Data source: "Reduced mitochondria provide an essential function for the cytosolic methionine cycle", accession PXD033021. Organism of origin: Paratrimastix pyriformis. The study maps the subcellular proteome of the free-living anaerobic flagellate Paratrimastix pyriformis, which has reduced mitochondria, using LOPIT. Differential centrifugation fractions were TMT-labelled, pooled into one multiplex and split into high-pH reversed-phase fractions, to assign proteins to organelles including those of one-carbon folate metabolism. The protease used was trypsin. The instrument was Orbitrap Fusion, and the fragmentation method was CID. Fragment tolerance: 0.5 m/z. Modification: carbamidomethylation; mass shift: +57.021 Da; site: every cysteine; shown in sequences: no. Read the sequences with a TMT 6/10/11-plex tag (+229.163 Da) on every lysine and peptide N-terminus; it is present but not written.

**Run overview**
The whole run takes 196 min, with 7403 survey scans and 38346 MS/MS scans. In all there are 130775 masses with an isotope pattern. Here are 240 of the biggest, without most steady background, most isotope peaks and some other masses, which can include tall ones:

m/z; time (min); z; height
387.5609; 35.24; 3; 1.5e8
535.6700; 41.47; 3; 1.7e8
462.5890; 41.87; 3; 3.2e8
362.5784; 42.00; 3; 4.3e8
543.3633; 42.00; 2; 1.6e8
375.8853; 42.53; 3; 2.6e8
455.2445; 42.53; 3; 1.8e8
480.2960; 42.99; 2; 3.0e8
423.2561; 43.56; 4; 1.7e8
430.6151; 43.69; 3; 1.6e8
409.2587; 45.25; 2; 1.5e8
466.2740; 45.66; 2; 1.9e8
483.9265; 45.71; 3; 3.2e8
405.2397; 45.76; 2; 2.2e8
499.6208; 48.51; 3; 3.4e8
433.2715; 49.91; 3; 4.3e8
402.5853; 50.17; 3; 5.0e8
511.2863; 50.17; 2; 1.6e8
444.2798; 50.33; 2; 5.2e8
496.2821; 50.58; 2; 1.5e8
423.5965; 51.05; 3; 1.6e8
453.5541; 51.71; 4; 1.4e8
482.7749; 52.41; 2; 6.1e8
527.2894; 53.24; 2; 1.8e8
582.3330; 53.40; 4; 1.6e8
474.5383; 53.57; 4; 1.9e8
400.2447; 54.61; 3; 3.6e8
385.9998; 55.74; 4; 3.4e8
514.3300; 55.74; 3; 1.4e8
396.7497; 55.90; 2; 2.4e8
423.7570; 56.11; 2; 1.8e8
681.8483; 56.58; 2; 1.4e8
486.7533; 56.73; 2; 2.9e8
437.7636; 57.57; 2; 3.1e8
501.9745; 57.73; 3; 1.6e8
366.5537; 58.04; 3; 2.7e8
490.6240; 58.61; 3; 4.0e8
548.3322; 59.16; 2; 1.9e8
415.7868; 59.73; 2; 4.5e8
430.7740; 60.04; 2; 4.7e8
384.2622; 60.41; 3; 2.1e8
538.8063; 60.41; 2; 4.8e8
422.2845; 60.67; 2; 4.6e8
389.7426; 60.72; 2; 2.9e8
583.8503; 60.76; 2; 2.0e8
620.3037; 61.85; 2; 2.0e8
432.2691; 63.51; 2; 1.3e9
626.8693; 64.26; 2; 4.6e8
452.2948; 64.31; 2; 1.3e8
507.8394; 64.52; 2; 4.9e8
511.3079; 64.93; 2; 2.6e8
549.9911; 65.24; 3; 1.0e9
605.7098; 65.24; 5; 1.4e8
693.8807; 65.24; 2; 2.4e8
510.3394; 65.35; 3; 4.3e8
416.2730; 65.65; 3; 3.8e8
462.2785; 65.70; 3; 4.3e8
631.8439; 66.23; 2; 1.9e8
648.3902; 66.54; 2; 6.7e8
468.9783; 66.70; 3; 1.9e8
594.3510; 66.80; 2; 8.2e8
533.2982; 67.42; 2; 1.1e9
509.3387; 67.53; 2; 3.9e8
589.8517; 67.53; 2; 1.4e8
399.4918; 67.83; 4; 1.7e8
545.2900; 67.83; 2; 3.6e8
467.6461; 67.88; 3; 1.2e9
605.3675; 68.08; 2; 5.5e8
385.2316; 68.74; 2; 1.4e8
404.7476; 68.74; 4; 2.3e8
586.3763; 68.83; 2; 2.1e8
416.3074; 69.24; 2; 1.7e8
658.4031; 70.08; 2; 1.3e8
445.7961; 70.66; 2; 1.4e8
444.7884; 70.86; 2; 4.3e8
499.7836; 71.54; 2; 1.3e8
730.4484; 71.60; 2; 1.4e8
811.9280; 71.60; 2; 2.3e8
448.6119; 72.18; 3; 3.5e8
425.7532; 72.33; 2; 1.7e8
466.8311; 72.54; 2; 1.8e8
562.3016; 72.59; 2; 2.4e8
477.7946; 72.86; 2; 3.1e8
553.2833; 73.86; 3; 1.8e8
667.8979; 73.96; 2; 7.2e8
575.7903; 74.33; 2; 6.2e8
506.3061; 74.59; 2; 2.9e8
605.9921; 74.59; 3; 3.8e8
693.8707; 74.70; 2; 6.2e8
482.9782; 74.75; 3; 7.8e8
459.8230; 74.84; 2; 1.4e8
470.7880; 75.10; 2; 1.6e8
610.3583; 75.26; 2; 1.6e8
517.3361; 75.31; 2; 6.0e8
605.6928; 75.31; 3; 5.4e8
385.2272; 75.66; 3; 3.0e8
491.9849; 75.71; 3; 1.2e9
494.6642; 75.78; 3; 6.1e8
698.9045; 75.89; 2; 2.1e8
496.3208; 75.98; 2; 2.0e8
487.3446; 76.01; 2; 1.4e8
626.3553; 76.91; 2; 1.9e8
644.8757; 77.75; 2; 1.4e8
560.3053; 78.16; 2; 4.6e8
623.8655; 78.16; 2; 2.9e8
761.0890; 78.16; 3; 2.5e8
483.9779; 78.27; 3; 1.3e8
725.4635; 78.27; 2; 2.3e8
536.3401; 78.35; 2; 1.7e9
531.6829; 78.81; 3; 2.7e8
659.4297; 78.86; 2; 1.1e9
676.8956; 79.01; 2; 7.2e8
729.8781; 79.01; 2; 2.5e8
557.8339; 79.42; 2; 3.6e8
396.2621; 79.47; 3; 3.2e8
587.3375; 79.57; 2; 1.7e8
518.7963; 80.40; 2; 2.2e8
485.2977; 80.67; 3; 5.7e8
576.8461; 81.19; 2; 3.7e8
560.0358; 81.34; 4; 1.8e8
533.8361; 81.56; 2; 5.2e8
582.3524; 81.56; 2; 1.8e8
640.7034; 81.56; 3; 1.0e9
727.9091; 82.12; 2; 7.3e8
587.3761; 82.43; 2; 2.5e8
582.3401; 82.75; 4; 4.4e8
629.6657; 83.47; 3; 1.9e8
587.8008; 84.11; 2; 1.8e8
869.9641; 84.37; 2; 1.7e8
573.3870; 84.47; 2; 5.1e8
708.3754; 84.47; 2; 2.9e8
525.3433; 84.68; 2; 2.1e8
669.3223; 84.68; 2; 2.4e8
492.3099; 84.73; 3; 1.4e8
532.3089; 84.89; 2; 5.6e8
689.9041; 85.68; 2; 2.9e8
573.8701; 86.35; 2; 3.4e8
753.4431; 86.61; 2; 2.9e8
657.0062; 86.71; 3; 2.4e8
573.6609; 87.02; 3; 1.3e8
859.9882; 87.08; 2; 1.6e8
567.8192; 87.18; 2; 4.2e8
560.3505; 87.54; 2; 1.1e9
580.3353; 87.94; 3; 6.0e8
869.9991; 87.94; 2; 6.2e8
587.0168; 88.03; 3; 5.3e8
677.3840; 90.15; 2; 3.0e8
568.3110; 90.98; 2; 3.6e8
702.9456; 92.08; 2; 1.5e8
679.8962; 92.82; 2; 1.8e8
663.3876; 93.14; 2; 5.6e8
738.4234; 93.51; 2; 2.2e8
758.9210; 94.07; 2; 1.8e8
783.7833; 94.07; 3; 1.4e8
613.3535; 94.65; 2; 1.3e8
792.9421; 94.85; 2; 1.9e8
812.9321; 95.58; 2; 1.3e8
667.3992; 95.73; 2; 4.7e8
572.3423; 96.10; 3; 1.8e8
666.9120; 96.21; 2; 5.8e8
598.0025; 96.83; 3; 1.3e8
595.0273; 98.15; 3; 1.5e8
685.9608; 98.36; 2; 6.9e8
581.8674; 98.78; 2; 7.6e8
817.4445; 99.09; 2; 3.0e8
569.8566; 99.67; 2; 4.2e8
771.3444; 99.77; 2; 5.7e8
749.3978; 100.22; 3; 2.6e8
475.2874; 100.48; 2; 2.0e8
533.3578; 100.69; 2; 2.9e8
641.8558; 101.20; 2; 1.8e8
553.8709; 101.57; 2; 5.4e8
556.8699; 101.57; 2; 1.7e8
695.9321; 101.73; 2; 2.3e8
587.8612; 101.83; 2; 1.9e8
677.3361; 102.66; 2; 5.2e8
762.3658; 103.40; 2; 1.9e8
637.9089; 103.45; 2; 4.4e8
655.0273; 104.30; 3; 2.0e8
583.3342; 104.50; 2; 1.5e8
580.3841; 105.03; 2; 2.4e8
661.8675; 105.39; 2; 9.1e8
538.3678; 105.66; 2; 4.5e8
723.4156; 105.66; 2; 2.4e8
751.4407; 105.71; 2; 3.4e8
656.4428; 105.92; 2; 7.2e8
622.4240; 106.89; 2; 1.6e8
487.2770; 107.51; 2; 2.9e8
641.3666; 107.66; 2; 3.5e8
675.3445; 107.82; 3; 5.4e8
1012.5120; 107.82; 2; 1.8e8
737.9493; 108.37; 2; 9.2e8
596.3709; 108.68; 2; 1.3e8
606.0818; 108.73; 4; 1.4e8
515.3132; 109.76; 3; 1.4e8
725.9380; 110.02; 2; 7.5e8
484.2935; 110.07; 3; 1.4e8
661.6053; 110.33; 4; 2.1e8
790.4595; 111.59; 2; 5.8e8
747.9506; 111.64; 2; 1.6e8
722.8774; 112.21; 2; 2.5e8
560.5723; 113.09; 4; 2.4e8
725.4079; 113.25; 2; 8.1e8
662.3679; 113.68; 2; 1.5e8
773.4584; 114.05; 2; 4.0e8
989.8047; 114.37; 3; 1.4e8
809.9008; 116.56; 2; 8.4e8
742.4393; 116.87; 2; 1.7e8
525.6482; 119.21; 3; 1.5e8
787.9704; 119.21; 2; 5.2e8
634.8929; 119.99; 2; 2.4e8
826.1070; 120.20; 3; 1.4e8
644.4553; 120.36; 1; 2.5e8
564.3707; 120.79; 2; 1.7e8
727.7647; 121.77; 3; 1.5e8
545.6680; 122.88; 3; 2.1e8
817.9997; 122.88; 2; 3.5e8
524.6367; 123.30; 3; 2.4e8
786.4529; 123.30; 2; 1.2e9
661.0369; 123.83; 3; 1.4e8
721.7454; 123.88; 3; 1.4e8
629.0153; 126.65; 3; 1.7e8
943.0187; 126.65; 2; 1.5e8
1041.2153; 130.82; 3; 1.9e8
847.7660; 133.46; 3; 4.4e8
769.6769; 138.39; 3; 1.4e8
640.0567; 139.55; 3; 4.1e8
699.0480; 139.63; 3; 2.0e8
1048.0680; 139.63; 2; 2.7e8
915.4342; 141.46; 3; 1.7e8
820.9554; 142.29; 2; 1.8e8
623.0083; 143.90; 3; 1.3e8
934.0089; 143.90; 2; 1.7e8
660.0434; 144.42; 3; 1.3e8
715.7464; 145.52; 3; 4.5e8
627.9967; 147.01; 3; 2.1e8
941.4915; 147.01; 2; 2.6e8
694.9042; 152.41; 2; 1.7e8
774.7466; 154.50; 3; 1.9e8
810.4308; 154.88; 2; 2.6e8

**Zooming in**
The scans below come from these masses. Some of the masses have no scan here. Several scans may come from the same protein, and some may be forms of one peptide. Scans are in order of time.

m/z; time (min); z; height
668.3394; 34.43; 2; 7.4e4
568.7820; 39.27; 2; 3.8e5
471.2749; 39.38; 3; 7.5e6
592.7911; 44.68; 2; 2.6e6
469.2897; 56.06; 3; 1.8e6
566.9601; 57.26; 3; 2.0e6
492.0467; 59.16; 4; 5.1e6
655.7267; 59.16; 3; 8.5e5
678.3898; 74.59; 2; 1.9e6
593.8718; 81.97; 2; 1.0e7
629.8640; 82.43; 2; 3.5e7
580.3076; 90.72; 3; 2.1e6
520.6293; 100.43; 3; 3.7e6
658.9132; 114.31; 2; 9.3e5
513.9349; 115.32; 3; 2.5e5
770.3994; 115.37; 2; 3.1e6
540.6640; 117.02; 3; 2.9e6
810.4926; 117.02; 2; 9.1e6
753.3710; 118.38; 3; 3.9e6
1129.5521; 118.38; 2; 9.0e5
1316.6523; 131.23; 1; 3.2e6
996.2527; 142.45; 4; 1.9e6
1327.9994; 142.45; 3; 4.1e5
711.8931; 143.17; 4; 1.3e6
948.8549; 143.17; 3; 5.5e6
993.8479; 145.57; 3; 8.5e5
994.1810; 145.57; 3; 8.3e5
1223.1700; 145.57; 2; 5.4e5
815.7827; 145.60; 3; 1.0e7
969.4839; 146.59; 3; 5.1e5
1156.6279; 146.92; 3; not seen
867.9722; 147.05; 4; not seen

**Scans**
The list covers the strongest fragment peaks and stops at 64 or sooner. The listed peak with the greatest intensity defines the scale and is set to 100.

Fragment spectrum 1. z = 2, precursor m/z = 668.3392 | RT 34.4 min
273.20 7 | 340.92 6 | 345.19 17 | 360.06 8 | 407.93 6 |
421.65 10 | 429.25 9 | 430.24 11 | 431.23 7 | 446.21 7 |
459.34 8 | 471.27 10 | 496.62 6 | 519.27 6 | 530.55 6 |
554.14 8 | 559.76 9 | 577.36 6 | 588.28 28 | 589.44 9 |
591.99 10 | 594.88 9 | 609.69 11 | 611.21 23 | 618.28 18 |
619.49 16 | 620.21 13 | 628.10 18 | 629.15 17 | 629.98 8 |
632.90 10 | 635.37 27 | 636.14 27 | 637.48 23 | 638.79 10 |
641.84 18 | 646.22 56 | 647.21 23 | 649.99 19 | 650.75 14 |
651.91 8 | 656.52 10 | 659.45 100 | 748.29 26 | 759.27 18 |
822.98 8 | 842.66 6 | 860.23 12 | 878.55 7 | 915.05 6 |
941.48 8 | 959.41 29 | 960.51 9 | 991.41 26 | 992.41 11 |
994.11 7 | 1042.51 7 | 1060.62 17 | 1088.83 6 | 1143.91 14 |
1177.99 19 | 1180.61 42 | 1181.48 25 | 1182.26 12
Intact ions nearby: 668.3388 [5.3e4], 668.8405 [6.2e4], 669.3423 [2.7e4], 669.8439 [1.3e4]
Identified fragments:
| m/z | ion |
|---|---|
| 577.36 | y_5 |
| 748.29 | y_7 +GN |
| 991.41 | y_9 +NE |
| 345.19 | b_1 +D |
| 459.34 | b_2 +N |
| 588.28 | b_3 +E |
| 759.27 | b_5 +GN |
| 959.41 | b_7 +TV |
| 941.48 | b_7-18 |
| 1042.51 | b_8-18 |
| 659.45 | parent-18^2+ |
| 589.44 | b_3 13C |
| 960.51 | b_7 13C |
| 992.41 | y_9 13C |
Assignment: DNEGNTVTTR - 99%

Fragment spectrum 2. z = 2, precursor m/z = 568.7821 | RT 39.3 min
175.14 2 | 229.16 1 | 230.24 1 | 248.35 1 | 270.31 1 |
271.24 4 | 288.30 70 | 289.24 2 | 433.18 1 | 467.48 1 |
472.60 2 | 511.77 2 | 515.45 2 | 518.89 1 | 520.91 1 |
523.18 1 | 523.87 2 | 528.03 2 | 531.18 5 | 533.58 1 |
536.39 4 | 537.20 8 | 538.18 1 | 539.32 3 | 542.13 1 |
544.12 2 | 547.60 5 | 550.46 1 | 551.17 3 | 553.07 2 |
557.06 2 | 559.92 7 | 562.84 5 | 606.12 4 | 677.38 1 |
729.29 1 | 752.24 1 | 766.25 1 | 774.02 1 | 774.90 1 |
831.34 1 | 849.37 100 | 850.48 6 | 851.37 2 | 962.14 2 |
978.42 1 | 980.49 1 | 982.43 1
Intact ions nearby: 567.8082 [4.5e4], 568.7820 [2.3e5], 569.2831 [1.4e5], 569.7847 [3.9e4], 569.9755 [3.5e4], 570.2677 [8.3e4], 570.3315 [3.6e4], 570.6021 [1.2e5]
Identified fragments:
| m/z | ion |
|---|---|
| 175.14 | y_1 +R |
| 288.30 | y_2 +I |
| 531.18 | y_5 +AGD |
| 606.12 | b_3 +SCE |
| 849.37 | b_6 +AGD |
| 271.24 | y_2-17 |
| 559.92 | parent-18^2+ |
| 850.48 | b_6 13C |
Assignment: SCEAGDIR - 90%

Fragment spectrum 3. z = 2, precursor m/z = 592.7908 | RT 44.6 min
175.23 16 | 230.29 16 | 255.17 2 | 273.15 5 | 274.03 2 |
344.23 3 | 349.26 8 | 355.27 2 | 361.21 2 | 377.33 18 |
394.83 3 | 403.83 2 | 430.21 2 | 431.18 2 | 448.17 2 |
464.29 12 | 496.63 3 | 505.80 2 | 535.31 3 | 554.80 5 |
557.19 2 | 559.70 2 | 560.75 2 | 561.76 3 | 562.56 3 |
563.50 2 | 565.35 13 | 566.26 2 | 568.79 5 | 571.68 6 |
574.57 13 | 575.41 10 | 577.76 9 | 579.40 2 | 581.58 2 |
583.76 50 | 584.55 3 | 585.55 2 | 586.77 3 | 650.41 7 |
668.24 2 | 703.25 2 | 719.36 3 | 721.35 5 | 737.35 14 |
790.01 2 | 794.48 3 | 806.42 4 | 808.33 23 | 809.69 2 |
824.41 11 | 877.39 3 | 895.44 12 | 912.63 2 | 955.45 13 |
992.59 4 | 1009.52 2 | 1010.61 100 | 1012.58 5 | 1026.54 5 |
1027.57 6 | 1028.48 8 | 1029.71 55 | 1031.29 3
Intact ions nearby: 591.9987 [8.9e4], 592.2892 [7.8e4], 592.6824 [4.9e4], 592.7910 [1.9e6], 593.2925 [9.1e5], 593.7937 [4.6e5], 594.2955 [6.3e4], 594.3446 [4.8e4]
Identified fragments:
| m/z | ion |
|---|---|
| 175.23 | y_1 +R |
| 361.21 | y_3 +AD |
| 448.17 | y_4 +S |
| 535.31 | y_5 +S |
| 721.35 | y_7 +EG |
| 808.33 | y_8 +S |
| 377.33 | b_1 +F |
| 464.29 | b_2 +S |
| 650.41 | b_4 +EG |
| 737.35 | b_5 +S |
| 824.41 | b_6 +S |
| 895.44 | b_7 +A |
| 1010.61 | b_8 +D |
| 273.15 | y_2-17 |
| 344.23 | y_3-17 |
| 430.21 | y_4-18 |
| 719.36 | b_5-18 |
| 806.42 | b_6-18 |
| 877.39 | b_7-18 |
| 992.59 | b_8-18 |
| 349.26 | a_1 |
| 565.35 | a_3 |
| 583.76 | parent-18^2+ |
Assignment: FSEGSSADR - 99%

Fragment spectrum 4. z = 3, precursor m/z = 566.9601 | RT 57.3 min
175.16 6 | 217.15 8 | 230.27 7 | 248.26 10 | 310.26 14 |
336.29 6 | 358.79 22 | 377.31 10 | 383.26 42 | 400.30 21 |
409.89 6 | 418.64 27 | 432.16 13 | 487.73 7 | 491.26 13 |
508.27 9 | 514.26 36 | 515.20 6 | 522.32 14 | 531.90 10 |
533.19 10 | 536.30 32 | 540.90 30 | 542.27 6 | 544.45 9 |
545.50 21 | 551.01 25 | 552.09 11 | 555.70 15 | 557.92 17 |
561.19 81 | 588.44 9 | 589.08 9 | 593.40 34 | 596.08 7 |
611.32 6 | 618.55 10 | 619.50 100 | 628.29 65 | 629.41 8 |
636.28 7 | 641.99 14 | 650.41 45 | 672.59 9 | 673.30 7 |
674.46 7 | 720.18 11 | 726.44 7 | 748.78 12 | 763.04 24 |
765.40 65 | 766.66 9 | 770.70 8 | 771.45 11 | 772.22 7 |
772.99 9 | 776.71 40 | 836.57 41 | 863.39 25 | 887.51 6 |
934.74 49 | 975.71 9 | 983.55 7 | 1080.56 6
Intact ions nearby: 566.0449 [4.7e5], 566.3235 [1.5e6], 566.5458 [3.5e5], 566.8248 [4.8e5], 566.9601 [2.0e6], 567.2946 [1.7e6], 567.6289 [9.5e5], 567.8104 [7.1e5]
Identified fragments:
| m/z | ion |
|---|---|
| 175.16 | y_1 +R |
| 400.30 | y_3 +PQ |
| 514.26 | y_4 +N |
| 628.29 | y_5 +N |
| 765.40 | y_6 +H |
| 383.26 | y_6^2+ |
| 836.57 | y_7 +A |
| 418.64 | y_7^2+ |
| 983.55 | y_8 +F |
| 1080.56 | y_9 +P |
| 540.90 | y_9^2+ |
| 377.31 | b_1 +F |
| 491.26 | b_2 +N |
| 619.50 | b_3 +Q |
| 863.39 | b_5 +PF |
| 934.74 | b_6 +A |
| 536.30 | b_7^2+ +H |
| 593.40 | b_8^2+ +N |
| 650.41 | b_9^2+ +N |
| 763.04 | b_11^2+ +PQ |
| 611.32 | y_5-17 |
| 409.89 | y_7-18^2+ |
| 561.19 | parent-18^3+ |
| 515.20 | y_4 13C |
| 629.41 | y_5 13C |
Assignment: FNQPFAHNNPQR - 99%

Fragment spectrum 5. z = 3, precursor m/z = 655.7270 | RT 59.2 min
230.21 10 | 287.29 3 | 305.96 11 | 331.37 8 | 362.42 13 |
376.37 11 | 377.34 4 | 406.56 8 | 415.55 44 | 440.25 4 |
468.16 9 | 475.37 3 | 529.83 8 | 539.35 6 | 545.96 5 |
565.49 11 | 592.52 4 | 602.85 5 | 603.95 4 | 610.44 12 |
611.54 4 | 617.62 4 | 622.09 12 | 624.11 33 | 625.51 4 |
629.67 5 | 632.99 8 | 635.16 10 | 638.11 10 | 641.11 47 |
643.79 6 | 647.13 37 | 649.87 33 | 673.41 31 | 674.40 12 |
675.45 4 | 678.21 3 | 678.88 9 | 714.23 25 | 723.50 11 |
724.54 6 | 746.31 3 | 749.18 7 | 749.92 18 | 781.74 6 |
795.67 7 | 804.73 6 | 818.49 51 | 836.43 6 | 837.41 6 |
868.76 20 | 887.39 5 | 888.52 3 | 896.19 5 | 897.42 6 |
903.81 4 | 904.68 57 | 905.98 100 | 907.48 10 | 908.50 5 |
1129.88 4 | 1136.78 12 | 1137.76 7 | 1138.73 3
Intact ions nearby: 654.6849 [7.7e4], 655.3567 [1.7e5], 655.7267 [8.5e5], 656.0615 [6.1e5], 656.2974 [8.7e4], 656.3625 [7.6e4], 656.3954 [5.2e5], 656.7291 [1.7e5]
Identified fragments:
| m/z | ion |
|---|---|
| 376.37 | y_1 +K |
| 475.37 | y_2 +V |
| 673.41 | y_4 +PT |
| 415.55 | y_5^2+ +R |
| 529.83 | y_8^2+ +GGD |
| 1129.88 | y_9 +A |
| 565.49 | y_9^2+ |
| 622.09 | y_10^2+ +I |
| 678.88 | y_11^2+ +L |
| 714.23 | y_12^2+ +A |
| 749.92 | y_13^2+ +A |
| 331.37 | b_1 +T |
| 468.16 | b_2 +H |
| 539.35 | b_3 +A |
| 610.44 | b_4 +A |
| 305.96 | b_4^2+ |
| 723.50 | b_5 +L |
| 362.42 | b_5^2+ |
| 907.48 | b_7 +IA |
| 1136.78 | b_10 +GGD |
| 647.13 | b_11^2+ +R |
| 795.67 | b_14^2+ +PTV |
| 638.11 | b_11-18^2+ |
| 440.25 | a_2 |
| 649.87 | parent-18^3+ |
| 377.34 | y_1 13C |
| 611.54 | b_4 13C |
| 674.40 | y_4 13C |
| 724.54 | b_5 13C |
| 908.50 | b_7 13C |
| 1137.76 | b_10 13C |
Assignment: THAALIAGGDRPTVK - 99%

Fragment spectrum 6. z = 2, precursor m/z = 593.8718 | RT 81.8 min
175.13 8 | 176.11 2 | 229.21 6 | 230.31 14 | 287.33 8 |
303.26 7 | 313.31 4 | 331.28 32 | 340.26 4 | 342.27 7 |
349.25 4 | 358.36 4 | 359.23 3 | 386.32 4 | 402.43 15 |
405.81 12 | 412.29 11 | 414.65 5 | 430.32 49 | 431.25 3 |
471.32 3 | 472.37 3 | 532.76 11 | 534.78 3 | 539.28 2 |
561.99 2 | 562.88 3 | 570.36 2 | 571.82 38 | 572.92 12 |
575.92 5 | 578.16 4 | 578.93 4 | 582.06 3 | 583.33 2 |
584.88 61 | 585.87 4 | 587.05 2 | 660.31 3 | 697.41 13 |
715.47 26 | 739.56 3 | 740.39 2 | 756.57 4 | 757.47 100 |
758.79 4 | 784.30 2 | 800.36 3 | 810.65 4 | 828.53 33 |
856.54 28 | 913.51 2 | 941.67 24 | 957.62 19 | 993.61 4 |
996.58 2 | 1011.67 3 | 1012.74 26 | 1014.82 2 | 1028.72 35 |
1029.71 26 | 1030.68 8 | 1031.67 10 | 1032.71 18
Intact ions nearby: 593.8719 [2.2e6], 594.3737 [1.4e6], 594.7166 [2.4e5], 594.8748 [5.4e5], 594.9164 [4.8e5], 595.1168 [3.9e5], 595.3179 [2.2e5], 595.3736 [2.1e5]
Identified fragments:
| m/z | ion |
|---|---|
| 175.13 | y_1 +R |
| 359.23 | y_3 +LA |
| 472.37 | y_4 +I |
| 287.33 | y_5^2+ +T |
| 757.47 | y_7 +PS |
| 856.54 | y_8 +V |
| 331.28 | b_1 +T |
| 430.32 | b_2 +V |
| 715.47 | b_5 +PST |
| 828.53 | b_6 +I |
| 941.67 | b_7 +L |
| 1012.74 | b_8 +A |
| 229.21 | y_2-17 |
| 342.27 | y_3-17 |
| 739.56 | y_7-18 |
| 412.29 | b_2-18 |
| 697.41 | b_5-18 |
| 303.26 | a_1 |
| 402.43 | a_2 |
| 584.88 | parent-18^2+ |
| 431.25 | b_2 13C |
Assignment: TVPSTILAR - 99%

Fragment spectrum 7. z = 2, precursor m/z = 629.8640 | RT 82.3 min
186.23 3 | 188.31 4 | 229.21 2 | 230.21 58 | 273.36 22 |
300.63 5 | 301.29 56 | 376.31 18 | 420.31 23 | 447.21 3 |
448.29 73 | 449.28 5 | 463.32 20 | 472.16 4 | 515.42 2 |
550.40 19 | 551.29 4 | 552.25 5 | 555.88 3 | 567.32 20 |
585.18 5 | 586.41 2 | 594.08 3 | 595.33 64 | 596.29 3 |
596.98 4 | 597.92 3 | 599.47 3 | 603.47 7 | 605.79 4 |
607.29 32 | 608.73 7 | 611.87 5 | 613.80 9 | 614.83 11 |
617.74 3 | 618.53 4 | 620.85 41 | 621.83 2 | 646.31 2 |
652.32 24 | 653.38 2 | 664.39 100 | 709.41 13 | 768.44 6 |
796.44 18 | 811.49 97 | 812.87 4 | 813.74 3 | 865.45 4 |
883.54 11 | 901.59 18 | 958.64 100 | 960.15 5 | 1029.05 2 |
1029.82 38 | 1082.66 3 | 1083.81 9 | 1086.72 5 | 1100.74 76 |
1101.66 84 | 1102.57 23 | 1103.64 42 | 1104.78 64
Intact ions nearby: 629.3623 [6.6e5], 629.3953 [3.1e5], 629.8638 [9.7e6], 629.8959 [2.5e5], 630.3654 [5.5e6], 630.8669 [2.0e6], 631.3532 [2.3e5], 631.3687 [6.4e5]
Identified fragments:
| m/z | ion |
|---|---|
| 376.31 | y_1 +K |
| 463.32 | y_2 +S |
| 550.40 | y_3 +S |
| 607.29 | y_4 +G |
| 664.39 | y_5 +G |
| 811.49 | y_6 +F |
| 958.64 | y_7 +F |
| 301.29 | b_1 +A |
| 448.29 | b_2 +F |
| 595.33 | b_3 +F |
| 652.32 | b_4 +G |
| 709.41 | b_5 +G |
| 796.44 | b_6 +S |
| 883.54 | b_7 +S |
| 646.31 | y_5-18 |
| 865.45 | b_7-18 |
| 273.36 | a_1 |
| 420.31 | a_2 |
| 567.32 | a_3 |
| 768.44 | a_6 |
| 620.85 | parent-18^2+ |
| 449.28 | b_2 13C |
| 551.29 | y_3 13C |
| 596.29 | b_3 13C |
| 653.38 | b_4 13C |
Assignment: AFFGGSSK - 99%

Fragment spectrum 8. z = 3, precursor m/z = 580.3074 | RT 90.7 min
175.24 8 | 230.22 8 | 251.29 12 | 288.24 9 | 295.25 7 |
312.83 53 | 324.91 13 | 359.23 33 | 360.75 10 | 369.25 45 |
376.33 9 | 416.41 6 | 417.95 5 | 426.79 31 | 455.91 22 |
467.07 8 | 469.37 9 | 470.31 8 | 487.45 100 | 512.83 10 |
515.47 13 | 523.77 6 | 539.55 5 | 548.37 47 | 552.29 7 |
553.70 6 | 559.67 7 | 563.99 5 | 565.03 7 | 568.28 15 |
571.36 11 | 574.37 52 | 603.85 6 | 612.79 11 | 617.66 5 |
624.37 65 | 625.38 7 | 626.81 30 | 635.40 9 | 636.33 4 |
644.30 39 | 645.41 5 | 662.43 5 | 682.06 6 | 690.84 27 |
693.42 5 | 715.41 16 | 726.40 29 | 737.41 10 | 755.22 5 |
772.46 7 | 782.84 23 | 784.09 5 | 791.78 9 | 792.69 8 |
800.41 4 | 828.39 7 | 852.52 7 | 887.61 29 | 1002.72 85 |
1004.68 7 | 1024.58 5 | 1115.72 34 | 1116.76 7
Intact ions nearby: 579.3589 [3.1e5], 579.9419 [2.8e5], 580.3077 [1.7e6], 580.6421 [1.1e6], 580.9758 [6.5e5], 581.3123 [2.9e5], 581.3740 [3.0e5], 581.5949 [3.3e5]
Identified fragments:
| m/z | ion |
|---|---|
| 175.24 | y_1 +R |
| 288.24 | y_2 +L |
| 359.23 | y_3 +A |
| 487.45 | y_4 +Q |
| 624.37 | y_5 +H |
| 312.83 | y_5^2+ |
| 737.41 | y_6 +L |
| 369.25 | y_6^2+ |
| 852.52 | y_7 +D |
| 426.79 | y_7^2+ |
| 1024.58 | y_9 +GD |
| 512.83 | y_9^2+ |
| 548.37 | y_10^2+ +A |
| 612.79 | y_11^2+ +E |
| 662.43 | y_12^2+ +V |
| 416.41 | b_1 +W |
| 515.47 | b_2 +V |
| 644.30 | b_3 +E |
| 715.41 | b_4 +A |
| 772.46 | b_5 +G |
| 887.61 | b_6 +D |
| 1002.72 | b_7 +D |
| 1115.72 | b_8 +L |
| 626.81 | b_9^2+ +H |
| 690.84 | b_10^2+ +Q |
| 726.40 | b_11^2+ +A |
| 782.84 | b_12^2+ +L |
| 469.37 | y_4-18 |
| 417.95 | y_7-18^2+ |
| 539.55 | y_10-18^2+ |
| 682.06 | b_10-18^2+ |
| 574.37 | parent-18^3+ |
| 625.38 | y_5 13C |
| 645.41 | b_3 13C |
| 1116.76 | b_8 13C |
Assignment: WVEAGDDLHQALR - 99%

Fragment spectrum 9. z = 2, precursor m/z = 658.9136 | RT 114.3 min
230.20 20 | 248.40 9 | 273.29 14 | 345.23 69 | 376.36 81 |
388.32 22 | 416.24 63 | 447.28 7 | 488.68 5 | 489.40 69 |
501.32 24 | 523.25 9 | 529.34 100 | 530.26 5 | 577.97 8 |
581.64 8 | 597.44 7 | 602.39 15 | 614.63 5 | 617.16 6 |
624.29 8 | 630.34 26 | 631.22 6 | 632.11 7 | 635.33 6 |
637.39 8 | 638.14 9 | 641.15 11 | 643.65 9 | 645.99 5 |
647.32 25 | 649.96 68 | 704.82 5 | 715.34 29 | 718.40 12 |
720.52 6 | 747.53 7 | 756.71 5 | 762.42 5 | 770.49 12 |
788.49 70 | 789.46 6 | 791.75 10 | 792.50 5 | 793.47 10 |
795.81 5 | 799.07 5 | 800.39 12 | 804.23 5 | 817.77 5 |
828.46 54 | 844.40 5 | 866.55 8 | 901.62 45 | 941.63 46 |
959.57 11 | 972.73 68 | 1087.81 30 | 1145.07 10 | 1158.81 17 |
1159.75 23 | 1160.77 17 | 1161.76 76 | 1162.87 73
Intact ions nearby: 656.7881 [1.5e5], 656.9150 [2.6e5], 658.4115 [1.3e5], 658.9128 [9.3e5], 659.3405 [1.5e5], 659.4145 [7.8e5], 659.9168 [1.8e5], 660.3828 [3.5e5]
Identified fragments:
| m/z | ion |
|---|---|
| 376.36 | y_1 +K |
| 489.40 | y_2 +L |
| 602.39 | y_3 +L |
| 788.49 | y_5 +EG |
| 901.62 | y_6 +L |
| 972.73 | y_7 +A |
| 345.23 | b_1 +D |
| 416.24 | b_2 +A |
| 529.34 | b_3 +L |
| 715.34 | b_5 +EG |
| 828.46 | b_6 +L |
| 941.63 | b_7 +L |
| 770.49 | y_5-18 |
| 388.32 | a_2 |
| 501.32 | a_3 |
| 630.34 | a_4 |
| 649.96 | parent-18^2+ |
| 530.26 | b_3 13C |
| 789.46 | y_5 13C |
Assignment: DALEGLLK - 99%

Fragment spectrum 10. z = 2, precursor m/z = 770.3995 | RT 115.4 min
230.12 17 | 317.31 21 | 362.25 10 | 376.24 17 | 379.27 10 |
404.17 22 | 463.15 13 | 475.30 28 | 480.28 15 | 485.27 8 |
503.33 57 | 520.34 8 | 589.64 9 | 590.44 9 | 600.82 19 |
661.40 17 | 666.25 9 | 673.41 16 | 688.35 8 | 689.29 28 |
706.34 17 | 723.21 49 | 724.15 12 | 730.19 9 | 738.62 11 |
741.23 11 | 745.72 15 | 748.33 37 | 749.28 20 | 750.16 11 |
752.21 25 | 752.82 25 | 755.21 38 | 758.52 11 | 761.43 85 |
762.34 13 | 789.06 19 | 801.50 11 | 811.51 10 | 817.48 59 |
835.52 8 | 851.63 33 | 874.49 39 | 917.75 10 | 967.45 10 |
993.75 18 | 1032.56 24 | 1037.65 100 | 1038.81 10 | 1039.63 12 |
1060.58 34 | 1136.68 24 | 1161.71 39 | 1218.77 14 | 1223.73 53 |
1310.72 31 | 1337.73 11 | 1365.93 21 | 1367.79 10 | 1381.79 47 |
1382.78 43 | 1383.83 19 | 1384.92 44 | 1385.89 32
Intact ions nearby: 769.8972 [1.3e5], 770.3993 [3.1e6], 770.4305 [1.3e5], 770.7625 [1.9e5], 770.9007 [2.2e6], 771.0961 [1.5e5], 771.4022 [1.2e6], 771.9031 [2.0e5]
Identified fragments:
| m/z | ion |
|---|---|
| 379.27 | y_3 +GFR |
| 480.28 | y_4 +T |
| 666.25 | y_5 +W |
| 723.21 | y_6 +G |
| 851.63 | y_7 +Q |
| 1037.65 | y_8 +W |
| 1136.68 | y_9 +V |
| 1223.73 | y_10 +S |
| 317.31 | b_1 +S |
| 404.17 | b_2 +S |
| 503.33 | b_3 +V |
| 689.29 | b_4 +W |
| 817.48 | b_5 +Q |
| 874.49 | b_6 +G |
| 1060.58 | b_7 +W |
| 1161.71 | b_8 +T |
| 1218.77 | b_9 +G |
| 706.34 | y_6-17 |
| 485.27 | b_3-18 |
| 376.24 | a_2 |
| 475.30 | a_3 |
| 661.40 | a_4 |
| 362.25 | y_3-17 or y_6^2+ |
| 761.43 | parent-18^2+ |
| 724.15 | y_6 13C |
| 1038.81 | y_8 13C |
Assignment: SSVWQGWTGFR - 99%

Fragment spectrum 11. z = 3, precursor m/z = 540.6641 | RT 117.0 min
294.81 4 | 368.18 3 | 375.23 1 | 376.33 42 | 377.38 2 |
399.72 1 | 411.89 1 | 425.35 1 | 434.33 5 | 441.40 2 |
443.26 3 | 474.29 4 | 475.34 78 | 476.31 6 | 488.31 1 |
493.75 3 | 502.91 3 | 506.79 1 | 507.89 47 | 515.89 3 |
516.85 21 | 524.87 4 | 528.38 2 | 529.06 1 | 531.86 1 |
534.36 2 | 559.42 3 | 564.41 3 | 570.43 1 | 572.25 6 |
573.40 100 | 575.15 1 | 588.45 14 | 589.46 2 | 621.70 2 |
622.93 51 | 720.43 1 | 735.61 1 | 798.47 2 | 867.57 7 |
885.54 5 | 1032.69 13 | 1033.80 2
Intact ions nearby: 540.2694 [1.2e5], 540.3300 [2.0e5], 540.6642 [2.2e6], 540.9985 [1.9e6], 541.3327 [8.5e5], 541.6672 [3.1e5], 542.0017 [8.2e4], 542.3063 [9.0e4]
Identified fragments:
| m/z | ion |
|---|---|
| 376.33 | y_1 +K |
| 475.34 | y_2 +V |
| 588.45 | y_3 +I |
| 294.81 | y_3^2+ |
| 368.18 | y_4^2+ +F |
| 524.87 | y_7^2+ +PES |
| 572.25 | b_3 +QLT |
| 798.47 | b_5 +PE |
| 885.54 | b_6 +S |
| 1032.69 | b_7 +F |
| 516.85 | b_7^2+ |
| 573.40 | b_8^2+ +I |
| 622.93 | b_9^2+ +V |
| 515.89 | y_7-18^2+ |
| 867.57 | b_6-18 |
| 434.33 | b_6-18^2+ |
| 507.89 | b_7-18^2+ |
| 564.41 | b_8-18^2+ |
| 377.38 | y_1 13C |
| 589.46 | y_3 13C |
| 1033.80 | b_7 13C |
Assignment: QLTPESFIVK - 99%

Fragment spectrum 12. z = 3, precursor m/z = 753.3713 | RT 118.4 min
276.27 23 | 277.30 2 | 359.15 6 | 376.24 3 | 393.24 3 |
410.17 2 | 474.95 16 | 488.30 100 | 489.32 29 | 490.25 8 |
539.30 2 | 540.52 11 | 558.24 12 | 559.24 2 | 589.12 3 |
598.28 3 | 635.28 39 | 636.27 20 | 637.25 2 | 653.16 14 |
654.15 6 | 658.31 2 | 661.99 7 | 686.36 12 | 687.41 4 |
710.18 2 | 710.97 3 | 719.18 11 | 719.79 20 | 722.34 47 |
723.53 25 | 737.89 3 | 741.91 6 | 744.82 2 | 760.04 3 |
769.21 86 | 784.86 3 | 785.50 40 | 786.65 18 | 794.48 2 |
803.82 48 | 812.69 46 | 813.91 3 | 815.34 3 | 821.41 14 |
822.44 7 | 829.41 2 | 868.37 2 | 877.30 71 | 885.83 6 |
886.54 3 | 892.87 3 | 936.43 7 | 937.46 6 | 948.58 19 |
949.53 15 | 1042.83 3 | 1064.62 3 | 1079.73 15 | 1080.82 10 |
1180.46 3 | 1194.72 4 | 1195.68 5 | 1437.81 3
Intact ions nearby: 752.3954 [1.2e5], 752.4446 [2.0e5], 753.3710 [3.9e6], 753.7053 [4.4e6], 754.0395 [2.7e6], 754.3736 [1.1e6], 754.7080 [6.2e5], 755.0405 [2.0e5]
Identified fragments:
| m/z | ion |
|---|---|
| 276.27 | y_2 +TR |
| 488.30 | y_4 +PD |
| 635.28 | y_5 +F |
| 722.34 | y_6 +S |
| 821.41 | y_7 +V |
| 936.43 | y_8 +D |
| 1064.62 | y_9 +Q |
| 558.24 | b_3 +QSI |
| 686.36 | b_4 +Q |
| 785.50 | b_5 +V |
| 948.58 | b_6 +Y |
| 474.95 | b_6^2+ |
| 1079.73 | b_7 +M |
| 540.52 | b_7^2+ |
| 1194.72 | b_8 +D |
| 661.99 | b_9^2+ +Q |
| 1437.81 | b_10 +D |
| 719.79 | b_10^2+ |
| 769.21 | b_11^2+ +V |
| 812.69 | b_12^2+ +S |
| 760.04 | b_11-18^2+ |
| 877.30 | b_13-18^2+ |
| 489.32 | y_4 13C |
| 559.24 | b_3 13C |
| 636.27 | y_5 13C |
| 687.41 | b_4 13C |
| 723.53 | y_6 13C |
| 786.65 | b_5 13C |
| 822.44 | y_7 13C |
| 1080.82 | b_7 13C |
Assignment: QSIQVYMDQDVSFPDTR - 99%

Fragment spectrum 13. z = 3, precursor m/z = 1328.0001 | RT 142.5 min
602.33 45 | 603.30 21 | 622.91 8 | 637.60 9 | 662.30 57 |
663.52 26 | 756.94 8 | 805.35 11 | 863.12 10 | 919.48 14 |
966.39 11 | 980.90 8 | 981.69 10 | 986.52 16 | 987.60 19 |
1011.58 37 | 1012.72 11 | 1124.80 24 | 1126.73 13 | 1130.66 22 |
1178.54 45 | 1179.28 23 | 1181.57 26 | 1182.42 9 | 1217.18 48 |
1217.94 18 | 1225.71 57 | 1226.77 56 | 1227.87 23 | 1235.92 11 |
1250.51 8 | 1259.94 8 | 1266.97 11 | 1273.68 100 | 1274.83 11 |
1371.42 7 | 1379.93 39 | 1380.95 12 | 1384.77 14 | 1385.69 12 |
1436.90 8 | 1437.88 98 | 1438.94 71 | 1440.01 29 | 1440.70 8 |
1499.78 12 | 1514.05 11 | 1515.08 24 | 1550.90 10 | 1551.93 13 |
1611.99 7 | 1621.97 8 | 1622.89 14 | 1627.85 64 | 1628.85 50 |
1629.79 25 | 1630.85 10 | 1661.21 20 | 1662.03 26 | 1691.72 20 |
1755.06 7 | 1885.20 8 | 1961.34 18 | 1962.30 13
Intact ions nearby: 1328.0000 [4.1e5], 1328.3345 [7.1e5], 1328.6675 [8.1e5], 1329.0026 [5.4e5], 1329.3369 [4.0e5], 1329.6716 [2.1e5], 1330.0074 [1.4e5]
Identified fragments:
| m/z | ion |
|---|---|
| 602.33 | y_3 +PEK |
| 986.52 | y_7 |
| 1225.71 | y_10 +PAA |
| 1437.88 | y_12 +PD |
| 1550.90 | y_13 +L |
| 1621.97 | y_14 +A |
| 1961.34 | y_17 +PEI |
| 980.90 | y_17^2+ |
| 1178.54 | y_21^2+ |
| 1661.21 | y_29^2+ |
| 662.30 | b_4 |
| 1384.77 | b_10 |
| 1627.85 | b_12 +EN |
| 863.12 | b_13^2+ +P |
| 1011.58 | b_16^2+ +PAE |
| 1124.80 | b_18^2+ +PE |
| 603.30 | y_3 13C |
| 1385.69 | b_10 13C |
| 1438.94 | y_12 13C |
| 1628.85 | b_12 13C |
| 1962.30 | y_17 13C |
Assignment: GMEDPHIDFIENPPAEPEIALPDPAAPATDPEK - 90%

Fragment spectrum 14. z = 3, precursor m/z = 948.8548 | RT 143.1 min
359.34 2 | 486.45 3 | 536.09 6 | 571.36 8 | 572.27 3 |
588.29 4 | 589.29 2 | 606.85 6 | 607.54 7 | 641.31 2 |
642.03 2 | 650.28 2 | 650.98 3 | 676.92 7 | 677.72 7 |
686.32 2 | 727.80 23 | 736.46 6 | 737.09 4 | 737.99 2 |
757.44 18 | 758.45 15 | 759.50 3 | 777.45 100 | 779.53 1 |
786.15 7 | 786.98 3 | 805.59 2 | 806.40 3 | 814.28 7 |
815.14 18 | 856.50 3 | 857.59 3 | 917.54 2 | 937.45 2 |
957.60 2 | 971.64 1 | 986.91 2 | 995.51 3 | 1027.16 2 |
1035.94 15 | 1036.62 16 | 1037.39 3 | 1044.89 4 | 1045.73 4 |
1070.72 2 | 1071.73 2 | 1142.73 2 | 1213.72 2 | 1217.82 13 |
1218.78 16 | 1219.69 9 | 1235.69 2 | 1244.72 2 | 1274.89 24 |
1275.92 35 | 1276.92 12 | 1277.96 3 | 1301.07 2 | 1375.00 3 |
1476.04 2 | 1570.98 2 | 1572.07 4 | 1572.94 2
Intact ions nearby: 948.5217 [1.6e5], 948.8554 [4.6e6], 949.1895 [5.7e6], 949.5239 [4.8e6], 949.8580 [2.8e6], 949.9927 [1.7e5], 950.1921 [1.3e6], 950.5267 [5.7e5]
Against scan 6, this peptide measures about 1657.81 Da heavier. Recurring here: scan 6's y_3, y_7 and y_8.
Identified fragments:
| m/z | ion |
|---|---|
| 359.34 | y_3 +LAR |
| 757.44 | y_7 |
| 856.50 | y_8 +V |
| 1217.82 | y_11 +PYT |
| 1274.89 | y_12 +G |
| 588.29 | b_3 +NPF |
| 971.64 | b_8 |
| 1070.72 | b_9 +V |
| 736.46 | b_14^2+ |
| 1570.98 | b_15 +V |
| 786.15 | b_15^2+ |
| 1044.89 | b_20^2+ |
| 676.92 | b_13-18^2+ |
| 727.80 | b_14-18^2+ |
| 805.59 | b_16-18^2+ |
| 1035.94 | b_20-18^2+ |
| 1071.73 | b_9 13C |
Assignment: NPFPSAGAVAASATVGPYTVPSTILAR - 90%

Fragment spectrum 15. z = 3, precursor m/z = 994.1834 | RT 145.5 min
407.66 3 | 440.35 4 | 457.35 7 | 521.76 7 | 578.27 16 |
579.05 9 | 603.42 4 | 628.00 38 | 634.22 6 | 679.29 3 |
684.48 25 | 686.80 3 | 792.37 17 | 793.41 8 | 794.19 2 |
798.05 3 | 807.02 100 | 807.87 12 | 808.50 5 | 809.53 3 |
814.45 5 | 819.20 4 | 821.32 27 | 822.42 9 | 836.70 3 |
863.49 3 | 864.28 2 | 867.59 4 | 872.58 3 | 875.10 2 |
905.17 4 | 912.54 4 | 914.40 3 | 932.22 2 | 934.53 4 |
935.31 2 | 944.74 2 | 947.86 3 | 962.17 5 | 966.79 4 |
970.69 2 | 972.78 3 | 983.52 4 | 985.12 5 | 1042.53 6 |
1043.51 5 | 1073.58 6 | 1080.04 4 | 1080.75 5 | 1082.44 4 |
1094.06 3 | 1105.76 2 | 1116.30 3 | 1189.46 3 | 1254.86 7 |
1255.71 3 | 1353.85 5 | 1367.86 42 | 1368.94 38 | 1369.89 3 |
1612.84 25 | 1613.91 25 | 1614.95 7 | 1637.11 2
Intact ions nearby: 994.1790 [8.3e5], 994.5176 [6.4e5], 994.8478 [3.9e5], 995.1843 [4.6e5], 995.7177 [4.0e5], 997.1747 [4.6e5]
Identified fragments:
| m/z | ion |
|---|---|
| 821.32 | y_7 |
| 934.53 | y_8 +I |
| 1612.84 | y_15 |
| 807.02 | y_15^2+ |
| 863.49 | y_16^2+ +L |
| 603.42 | b_4 |
| 814.45 | b_7 +PGG |
| 1042.53 | b_9 +VE |
| 578.27 | b_10^2+ +I |
| 1254.86 | b_11 +V |
| 628.00 | b_11^2+ |
| 684.48 | b_12^2+ +L |
| 1367.86 | b_25^2+ or b_12 |
| 822.42 | y_7 13C |
| 1043.51 | b_9 13C |
| 1255.71 | b_11 13C |
| 1613.91 | y_15 13C |
Assignment: AMGNPGGVEIVLPPGPCVAIPADYEAR with an M+1 precursor - 90%

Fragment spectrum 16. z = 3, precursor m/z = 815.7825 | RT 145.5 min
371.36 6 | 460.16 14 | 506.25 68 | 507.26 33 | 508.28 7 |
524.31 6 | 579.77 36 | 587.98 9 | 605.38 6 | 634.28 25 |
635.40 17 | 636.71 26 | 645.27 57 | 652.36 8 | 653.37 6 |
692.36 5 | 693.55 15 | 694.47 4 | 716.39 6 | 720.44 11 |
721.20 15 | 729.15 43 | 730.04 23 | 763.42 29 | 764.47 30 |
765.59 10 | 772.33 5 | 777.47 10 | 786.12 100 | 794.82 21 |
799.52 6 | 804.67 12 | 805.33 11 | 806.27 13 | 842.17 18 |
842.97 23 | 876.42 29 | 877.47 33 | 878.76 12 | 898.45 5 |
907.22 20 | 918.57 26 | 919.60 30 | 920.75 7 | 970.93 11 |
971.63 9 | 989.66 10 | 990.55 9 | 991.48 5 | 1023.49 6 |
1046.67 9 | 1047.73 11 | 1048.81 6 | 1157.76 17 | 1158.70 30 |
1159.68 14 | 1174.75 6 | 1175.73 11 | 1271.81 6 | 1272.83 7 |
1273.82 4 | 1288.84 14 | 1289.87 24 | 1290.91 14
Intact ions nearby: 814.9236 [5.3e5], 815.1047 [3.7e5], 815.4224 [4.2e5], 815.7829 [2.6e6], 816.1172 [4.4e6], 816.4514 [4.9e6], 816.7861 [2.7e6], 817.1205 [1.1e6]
Identified fragments:
| m/z | ion |
|---|---|
| 634.28 | y_5 |
| 763.42 | y_6 +E |
| 876.42 | y_7 +L |
| 989.66 | y_8 +I |
| 579.77 | y_10^2+ +PA |
| 764.47 | y_13^2+ +QQN |
| 877.47 | y_15^2+ +LI |
| 605.38 | b_3 +EFV |
| 692.36 | b_4 +S |
| 805.33 | b_5 +L |
| 918.57 | b_6 +I |
| 1046.67 | b_7 +Q |
| 1174.75 | b_8 +Q |
| 587.98 | b_8^2+ |
| 645.27 | b_9^2+ +N |
| 693.55 | b_10^2+ +P |
| 729.15 | b_11^2+ +A |
| 842.17 | b_13^2+ +IL |
| 777.47 | a_5 |
| 506.25 | y_4 or b_2 |
| 970.93 | y_17^2+ or b_15^2+ |
Assignment: EFVSLIQQNPAILEQPSFR - 99%

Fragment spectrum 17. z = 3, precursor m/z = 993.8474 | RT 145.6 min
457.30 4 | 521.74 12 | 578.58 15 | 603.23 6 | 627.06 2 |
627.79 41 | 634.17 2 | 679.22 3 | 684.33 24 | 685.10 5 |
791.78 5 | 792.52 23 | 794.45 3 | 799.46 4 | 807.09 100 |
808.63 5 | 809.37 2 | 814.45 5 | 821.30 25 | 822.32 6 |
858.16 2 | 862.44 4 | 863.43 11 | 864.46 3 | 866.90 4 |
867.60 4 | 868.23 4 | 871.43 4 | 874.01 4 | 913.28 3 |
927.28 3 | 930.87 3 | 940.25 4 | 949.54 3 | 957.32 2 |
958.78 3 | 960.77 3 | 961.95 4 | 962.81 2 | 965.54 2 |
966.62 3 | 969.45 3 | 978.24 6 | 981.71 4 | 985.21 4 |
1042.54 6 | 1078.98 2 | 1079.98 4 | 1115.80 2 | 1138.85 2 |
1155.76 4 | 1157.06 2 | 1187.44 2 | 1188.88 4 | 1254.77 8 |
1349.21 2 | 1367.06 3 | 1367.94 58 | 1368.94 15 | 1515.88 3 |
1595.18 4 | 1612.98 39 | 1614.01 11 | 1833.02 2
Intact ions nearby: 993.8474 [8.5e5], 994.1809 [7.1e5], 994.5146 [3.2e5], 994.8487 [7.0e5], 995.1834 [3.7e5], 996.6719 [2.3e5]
Identified fragments:
| m/z | ion |
|---|---|
| 821.30 | y_7 |
| 1515.88 | y_14 |
| 1612.98 | y_15 +P |
| 807.09 | y_15^2+ |
| 863.43 | y_16^2+ +L |
| 969.45 | y_18^2+ +IV |
| 603.23 | b_4 |
| 814.45 | b_7 +PGG |
| 1042.54 | b_9 +VE |
| 521.74 | b_9^2+ |
| 578.58 | b_10^2+ +I |
| 1254.77 | b_11 +V |
| 627.79 | b_11^2+ |
| 684.33 | b_12^2+ +L |
| 1367.94 | b_25^2+ or b_12 |
| 822.32 | y_7 13C |
| 1614.01 | y_15 13C |
Assignment: AMGNPGGVEIVLPPGPCVAIPADYEAR - 90%

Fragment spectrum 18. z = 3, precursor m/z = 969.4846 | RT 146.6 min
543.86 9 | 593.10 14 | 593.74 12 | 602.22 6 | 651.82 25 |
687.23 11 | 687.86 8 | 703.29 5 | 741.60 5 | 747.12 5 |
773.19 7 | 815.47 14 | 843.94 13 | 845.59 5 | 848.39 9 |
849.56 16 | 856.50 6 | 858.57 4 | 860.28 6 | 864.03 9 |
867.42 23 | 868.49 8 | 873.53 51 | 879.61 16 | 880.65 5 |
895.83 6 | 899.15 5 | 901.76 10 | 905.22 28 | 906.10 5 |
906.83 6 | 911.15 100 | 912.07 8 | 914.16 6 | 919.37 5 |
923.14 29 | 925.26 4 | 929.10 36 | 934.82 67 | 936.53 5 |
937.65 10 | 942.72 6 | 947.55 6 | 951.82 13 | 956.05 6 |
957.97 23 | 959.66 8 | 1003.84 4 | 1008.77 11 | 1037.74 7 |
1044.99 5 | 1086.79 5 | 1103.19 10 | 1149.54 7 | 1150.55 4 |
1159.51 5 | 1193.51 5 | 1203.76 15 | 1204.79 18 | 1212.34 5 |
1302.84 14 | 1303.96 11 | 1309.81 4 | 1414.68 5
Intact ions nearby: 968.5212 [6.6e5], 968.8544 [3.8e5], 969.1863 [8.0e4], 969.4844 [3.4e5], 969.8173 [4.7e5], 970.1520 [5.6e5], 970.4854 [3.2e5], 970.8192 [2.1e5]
Identified fragments:
| m/z | ion |
|---|---|
| 703.29 | y_7 |
| 1149.54 | y_12 |
| 1203.76 | b_9 |
| 1302.84 | b_10 +V |
| 815.47 | b_13^2+ +AQQ |
| 879.61 | b_14^2+ +Q |
| 923.14 | b_15^2+ +S |
| 951.82 | b_16^2+ +G |
| 1008.77 | b_17^2+ +N |
| 1150.55 | y_12 13C |
| 1303.96 | b_10 13C |
Assignment: VADPEYVTVVAQQQSGNGMLNDAIAS - 60%

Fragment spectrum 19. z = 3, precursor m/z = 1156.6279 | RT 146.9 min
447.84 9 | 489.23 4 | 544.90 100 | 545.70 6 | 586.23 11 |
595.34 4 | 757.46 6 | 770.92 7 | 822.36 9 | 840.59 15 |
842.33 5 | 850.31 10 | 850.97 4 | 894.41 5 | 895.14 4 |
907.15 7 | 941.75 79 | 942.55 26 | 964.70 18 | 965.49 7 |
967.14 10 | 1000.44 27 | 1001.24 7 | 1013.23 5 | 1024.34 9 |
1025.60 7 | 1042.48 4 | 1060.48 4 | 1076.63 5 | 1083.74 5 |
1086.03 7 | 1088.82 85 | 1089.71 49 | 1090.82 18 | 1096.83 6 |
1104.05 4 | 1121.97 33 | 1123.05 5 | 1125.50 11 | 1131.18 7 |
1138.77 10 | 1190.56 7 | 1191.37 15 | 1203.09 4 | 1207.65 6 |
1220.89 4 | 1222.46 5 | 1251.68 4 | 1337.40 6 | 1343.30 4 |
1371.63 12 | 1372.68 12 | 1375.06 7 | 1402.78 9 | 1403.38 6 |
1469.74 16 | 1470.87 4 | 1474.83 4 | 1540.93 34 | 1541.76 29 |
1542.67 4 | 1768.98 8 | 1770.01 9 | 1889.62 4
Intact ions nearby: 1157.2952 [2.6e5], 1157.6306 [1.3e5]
Identified fragments:
| m/z | ion |
|---|---|
| 489.23 | y_2 +IK |
| 586.23 | y_3 +P |
| 894.41 | y_6 +PPN |
| 447.84 | y_6^2+ |
| 1088.82 | y_8 +PP |
| 544.90 | y_8^2+ |
| 850.31 | y_15^2+ |
| 964.70 | y_17^2+ +PM |
| 1000.44 | y_18^2+ +A |
| 1121.97 | y_21^2+ +DGA |
| 757.46 | b_5 |
| 1024.34 | b_8 +PAV |
| 1469.74 | b_13 |
| 1540.93 | b_14 +A |
| 1768.98 | b_16 +PM |
| 1190.56 | b_23^2+ |
| 907.15 | y_16-18^2+ |
| 1125.50 | b_22-18^2+ or b_22-17^2+ |
| 1089.71 | y_8 13C |
| 1470.87 | b_13 13C |
| 1541.76 | b_14 13C |
| 1770.01 | b_16 13C |
Assignment: VVEEAPAVAMDGAAPMPLGSSGLPPPPNPIK - 90%

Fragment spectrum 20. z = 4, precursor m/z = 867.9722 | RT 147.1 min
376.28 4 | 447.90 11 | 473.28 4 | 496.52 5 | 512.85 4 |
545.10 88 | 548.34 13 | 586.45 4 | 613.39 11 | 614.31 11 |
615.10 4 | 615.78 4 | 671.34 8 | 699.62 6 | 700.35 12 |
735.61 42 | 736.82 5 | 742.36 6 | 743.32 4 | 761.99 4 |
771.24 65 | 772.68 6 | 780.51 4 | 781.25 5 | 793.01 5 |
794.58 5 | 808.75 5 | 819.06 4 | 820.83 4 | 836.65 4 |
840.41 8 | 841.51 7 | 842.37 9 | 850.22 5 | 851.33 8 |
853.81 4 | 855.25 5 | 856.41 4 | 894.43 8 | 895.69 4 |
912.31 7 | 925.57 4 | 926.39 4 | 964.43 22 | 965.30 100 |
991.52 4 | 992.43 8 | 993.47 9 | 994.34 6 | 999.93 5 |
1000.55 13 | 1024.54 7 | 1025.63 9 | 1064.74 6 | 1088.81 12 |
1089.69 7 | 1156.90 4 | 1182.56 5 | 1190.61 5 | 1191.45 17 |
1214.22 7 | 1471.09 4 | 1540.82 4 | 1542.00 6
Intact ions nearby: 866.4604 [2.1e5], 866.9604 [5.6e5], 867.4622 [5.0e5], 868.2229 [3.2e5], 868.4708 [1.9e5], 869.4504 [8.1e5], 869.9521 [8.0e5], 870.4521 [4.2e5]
Identified fragments:
| m/z | ion |
|---|---|
| 376.28 | y_1 +K |
| 586.45 | y_3 +PI |
| 700.35 | y_4 +N |
| 894.43 | y_6 +PP |
| 447.90 | y_6^2+ |
| 991.52 | y_7 +P |
| 1088.81 | y_8 +P |
| 545.10 | y_8^2+ |
| 964.43 | y_17^2+ |
| 1000.55 | y_18^2+ +A |
| 925.57 | b_7 |
| 1024.54 | b_8 +V |
| 548.34 | b_9^2+ +A |
| 735.61 | b_13^2+ |
| 1540.82 | b_14 +A |
| 771.24 | b_14^2+ |
| 1190.61 | b_23^2+ |
| 780.51 | y_5-17 |
| 1089.69 | y_8 13C |
Assignment: VVEEAPAVAMDGAAPMPLGSSGLPPPPNPIK with an M+1 precursor - 90%

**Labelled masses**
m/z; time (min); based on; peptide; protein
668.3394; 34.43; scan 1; DNEGNTVTTR; Transmembrane protein 43 (A0ABQ8UJD6)
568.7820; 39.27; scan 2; SCEAGDIR; Transmembrane protein 43 (A0ABQ8UJD6)
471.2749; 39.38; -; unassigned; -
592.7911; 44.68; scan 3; FSEGSSADR; 26S proteasome regulatory subunit S10B B (A0ABQ8UMN2)
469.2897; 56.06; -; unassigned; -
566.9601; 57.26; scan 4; FNQPFAHNNPQR; Transmembrane protein 43 (A0ABQ8UJD6)
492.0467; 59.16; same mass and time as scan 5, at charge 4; THAALIAGGDRPTVK; FAD-dependent oxidoreductase (A0ABQ8UW21)
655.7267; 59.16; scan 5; THAALIAGGDRPTVK; FAD-dependent oxidoreductase (A0ABQ8UW21)
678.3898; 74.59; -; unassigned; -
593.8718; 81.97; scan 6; TVPSTILAR; Transmembrane protein 43 (A0ABQ8UJD6)
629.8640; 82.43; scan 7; AFFGGSSK; Alpha-soluble NSF attachment protein (A0ABQ8UKZ0)
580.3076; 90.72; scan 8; WVEAGDDLHQALR; Mitochondrial import receptor subunit TOM34 (A0ABQ8UN85)
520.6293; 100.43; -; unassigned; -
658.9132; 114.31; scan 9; DALEGLLK; Uncharacterized protein (A0ABQ8UET5)
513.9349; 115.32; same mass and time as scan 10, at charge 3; SSVWQGWTGFR; FAD-dependent oxidoreductase (A0ABQ8UW21)
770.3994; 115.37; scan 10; SSVWQGWTGFR; FAD-dependent oxidoreductase (A0ABQ8UW21)
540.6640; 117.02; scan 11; QLTPESFIVK; 26S proteasome regulatory subunit S10B B (A0ABQ8UMN2)
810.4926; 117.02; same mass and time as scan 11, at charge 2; QLTPESFIVK; 26S proteasome regulatory subunit S10B B (A0ABQ8UMN2)
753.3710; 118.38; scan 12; QSIQVYMDQDVSFPDTR; Alpha-soluble NSF attachment protein (A0ABQ8UKZ0)
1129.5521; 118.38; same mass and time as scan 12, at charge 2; QSIQVYMDQDVSFPDTR; Alpha-soluble NSF attachment protein (A0ABQ8UKZ0)
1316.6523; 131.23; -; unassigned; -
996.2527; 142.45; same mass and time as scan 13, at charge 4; GMEDPHIDFIENPPAEPEIALPDPAAPATDPEK; Mitochondrial import receptor subunit TOM34 (A0ABQ8UN85)
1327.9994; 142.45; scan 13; GMEDPHIDFIENPPAEPEIALPDPAAPATDPEK; Mitochondrial import receptor subunit TOM34 (A0ABQ8UN85)
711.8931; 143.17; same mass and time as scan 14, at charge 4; NPFPSAGAVAASATVGPYTVPSTILAR; Transmembrane protein 43 (A0ABQ8UJD6)
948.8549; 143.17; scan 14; NPFPSAGAVAASATVGPYTVPSTILAR; Transmembrane protein 43 (A0ABQ8UJD6)
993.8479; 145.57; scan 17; AMGNPGGVEIVLPPGPCVAIPADYEAR; Uncharacterized protein (A0ABQ8UET5)
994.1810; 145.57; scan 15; AMGNPGGVEIVLPPGPCVAIPADYEAR with an M+1 precursor; Uncharacterized protein (A0ABQ8UET5)
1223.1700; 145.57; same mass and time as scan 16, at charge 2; EFVSLIQQNPAILEQPSFR; Mitochondrial import receptor subunit TOM34 (A0ABQ8UN85)
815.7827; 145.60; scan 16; EFVSLIQQNPAILEQPSFR; Mitochondrial import receptor subunit TOM34 (A0ABQ8UN85)
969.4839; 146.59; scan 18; VADPEYVTVVAQQQSGNGMLNDAIAS (uncertain); Transmembrane protein 43 (A0ABQ8UJD6), if the peptide is right
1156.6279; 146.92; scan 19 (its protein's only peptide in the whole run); VVEEAPAVAMDGAAPMPLGSSGLPPPPNPIK; MIP plasma membrane transporter (A0ABQ8UVS4) (rests on one peptide)
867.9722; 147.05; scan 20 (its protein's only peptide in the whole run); VVEEAPAVAMDGAAPMPLGSSGLPPPPNPIK with an M+1 precursor; MIP plasma membrane transporter (A0ABQ8UVS4) (rests on one peptide)

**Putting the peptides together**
- Scans 1, 2, 4, 6 and 14: 5 peptides of Transmembrane protein 43 (PAPYR_4636, A0ABQ8UJD6). These scans cover residues 127-136, 154-192 and 260-267 of its 417 residues. Scan 18 may belong here too.
- Scans 3 and 11: 2 peptides of 26S proteasome regulatory subunit S10B B (PAPYR_4116, A0ABQ8UMN2). These scans cover residues 63-72 and 243-251 of its 389 residues.
- Scans 5 and 10: 2 peptides of FAD-dependent oxidoreductase (PAPYR_1887, A0ABQ8UW21). These scans cover residues 205-215 and 401-415 of its 716 residues.
- Scans 7 and 12: 2 peptides of Alpha-soluble NSF attachment protein (PAPYR_4886, A0ABQ8UKZ0). These scans cover residues 18-25 and 212-228 of its 283 residues.
- Scans 8, 13 and 16: 3 peptides of Mitochondrial import receptor subunit TOM34 (PAPYR_3291, A0ABQ8UN85). These scans cover residues 19-37, 111-143 and 228-240 of its 415 residues.
- Scans 9, 15 and 17: 2 peptides of Uncharacterized protein (PAPYR_6607, A0ABQ8UET5). These scans cover residues 124-150 and 253-260 of its 442 residues.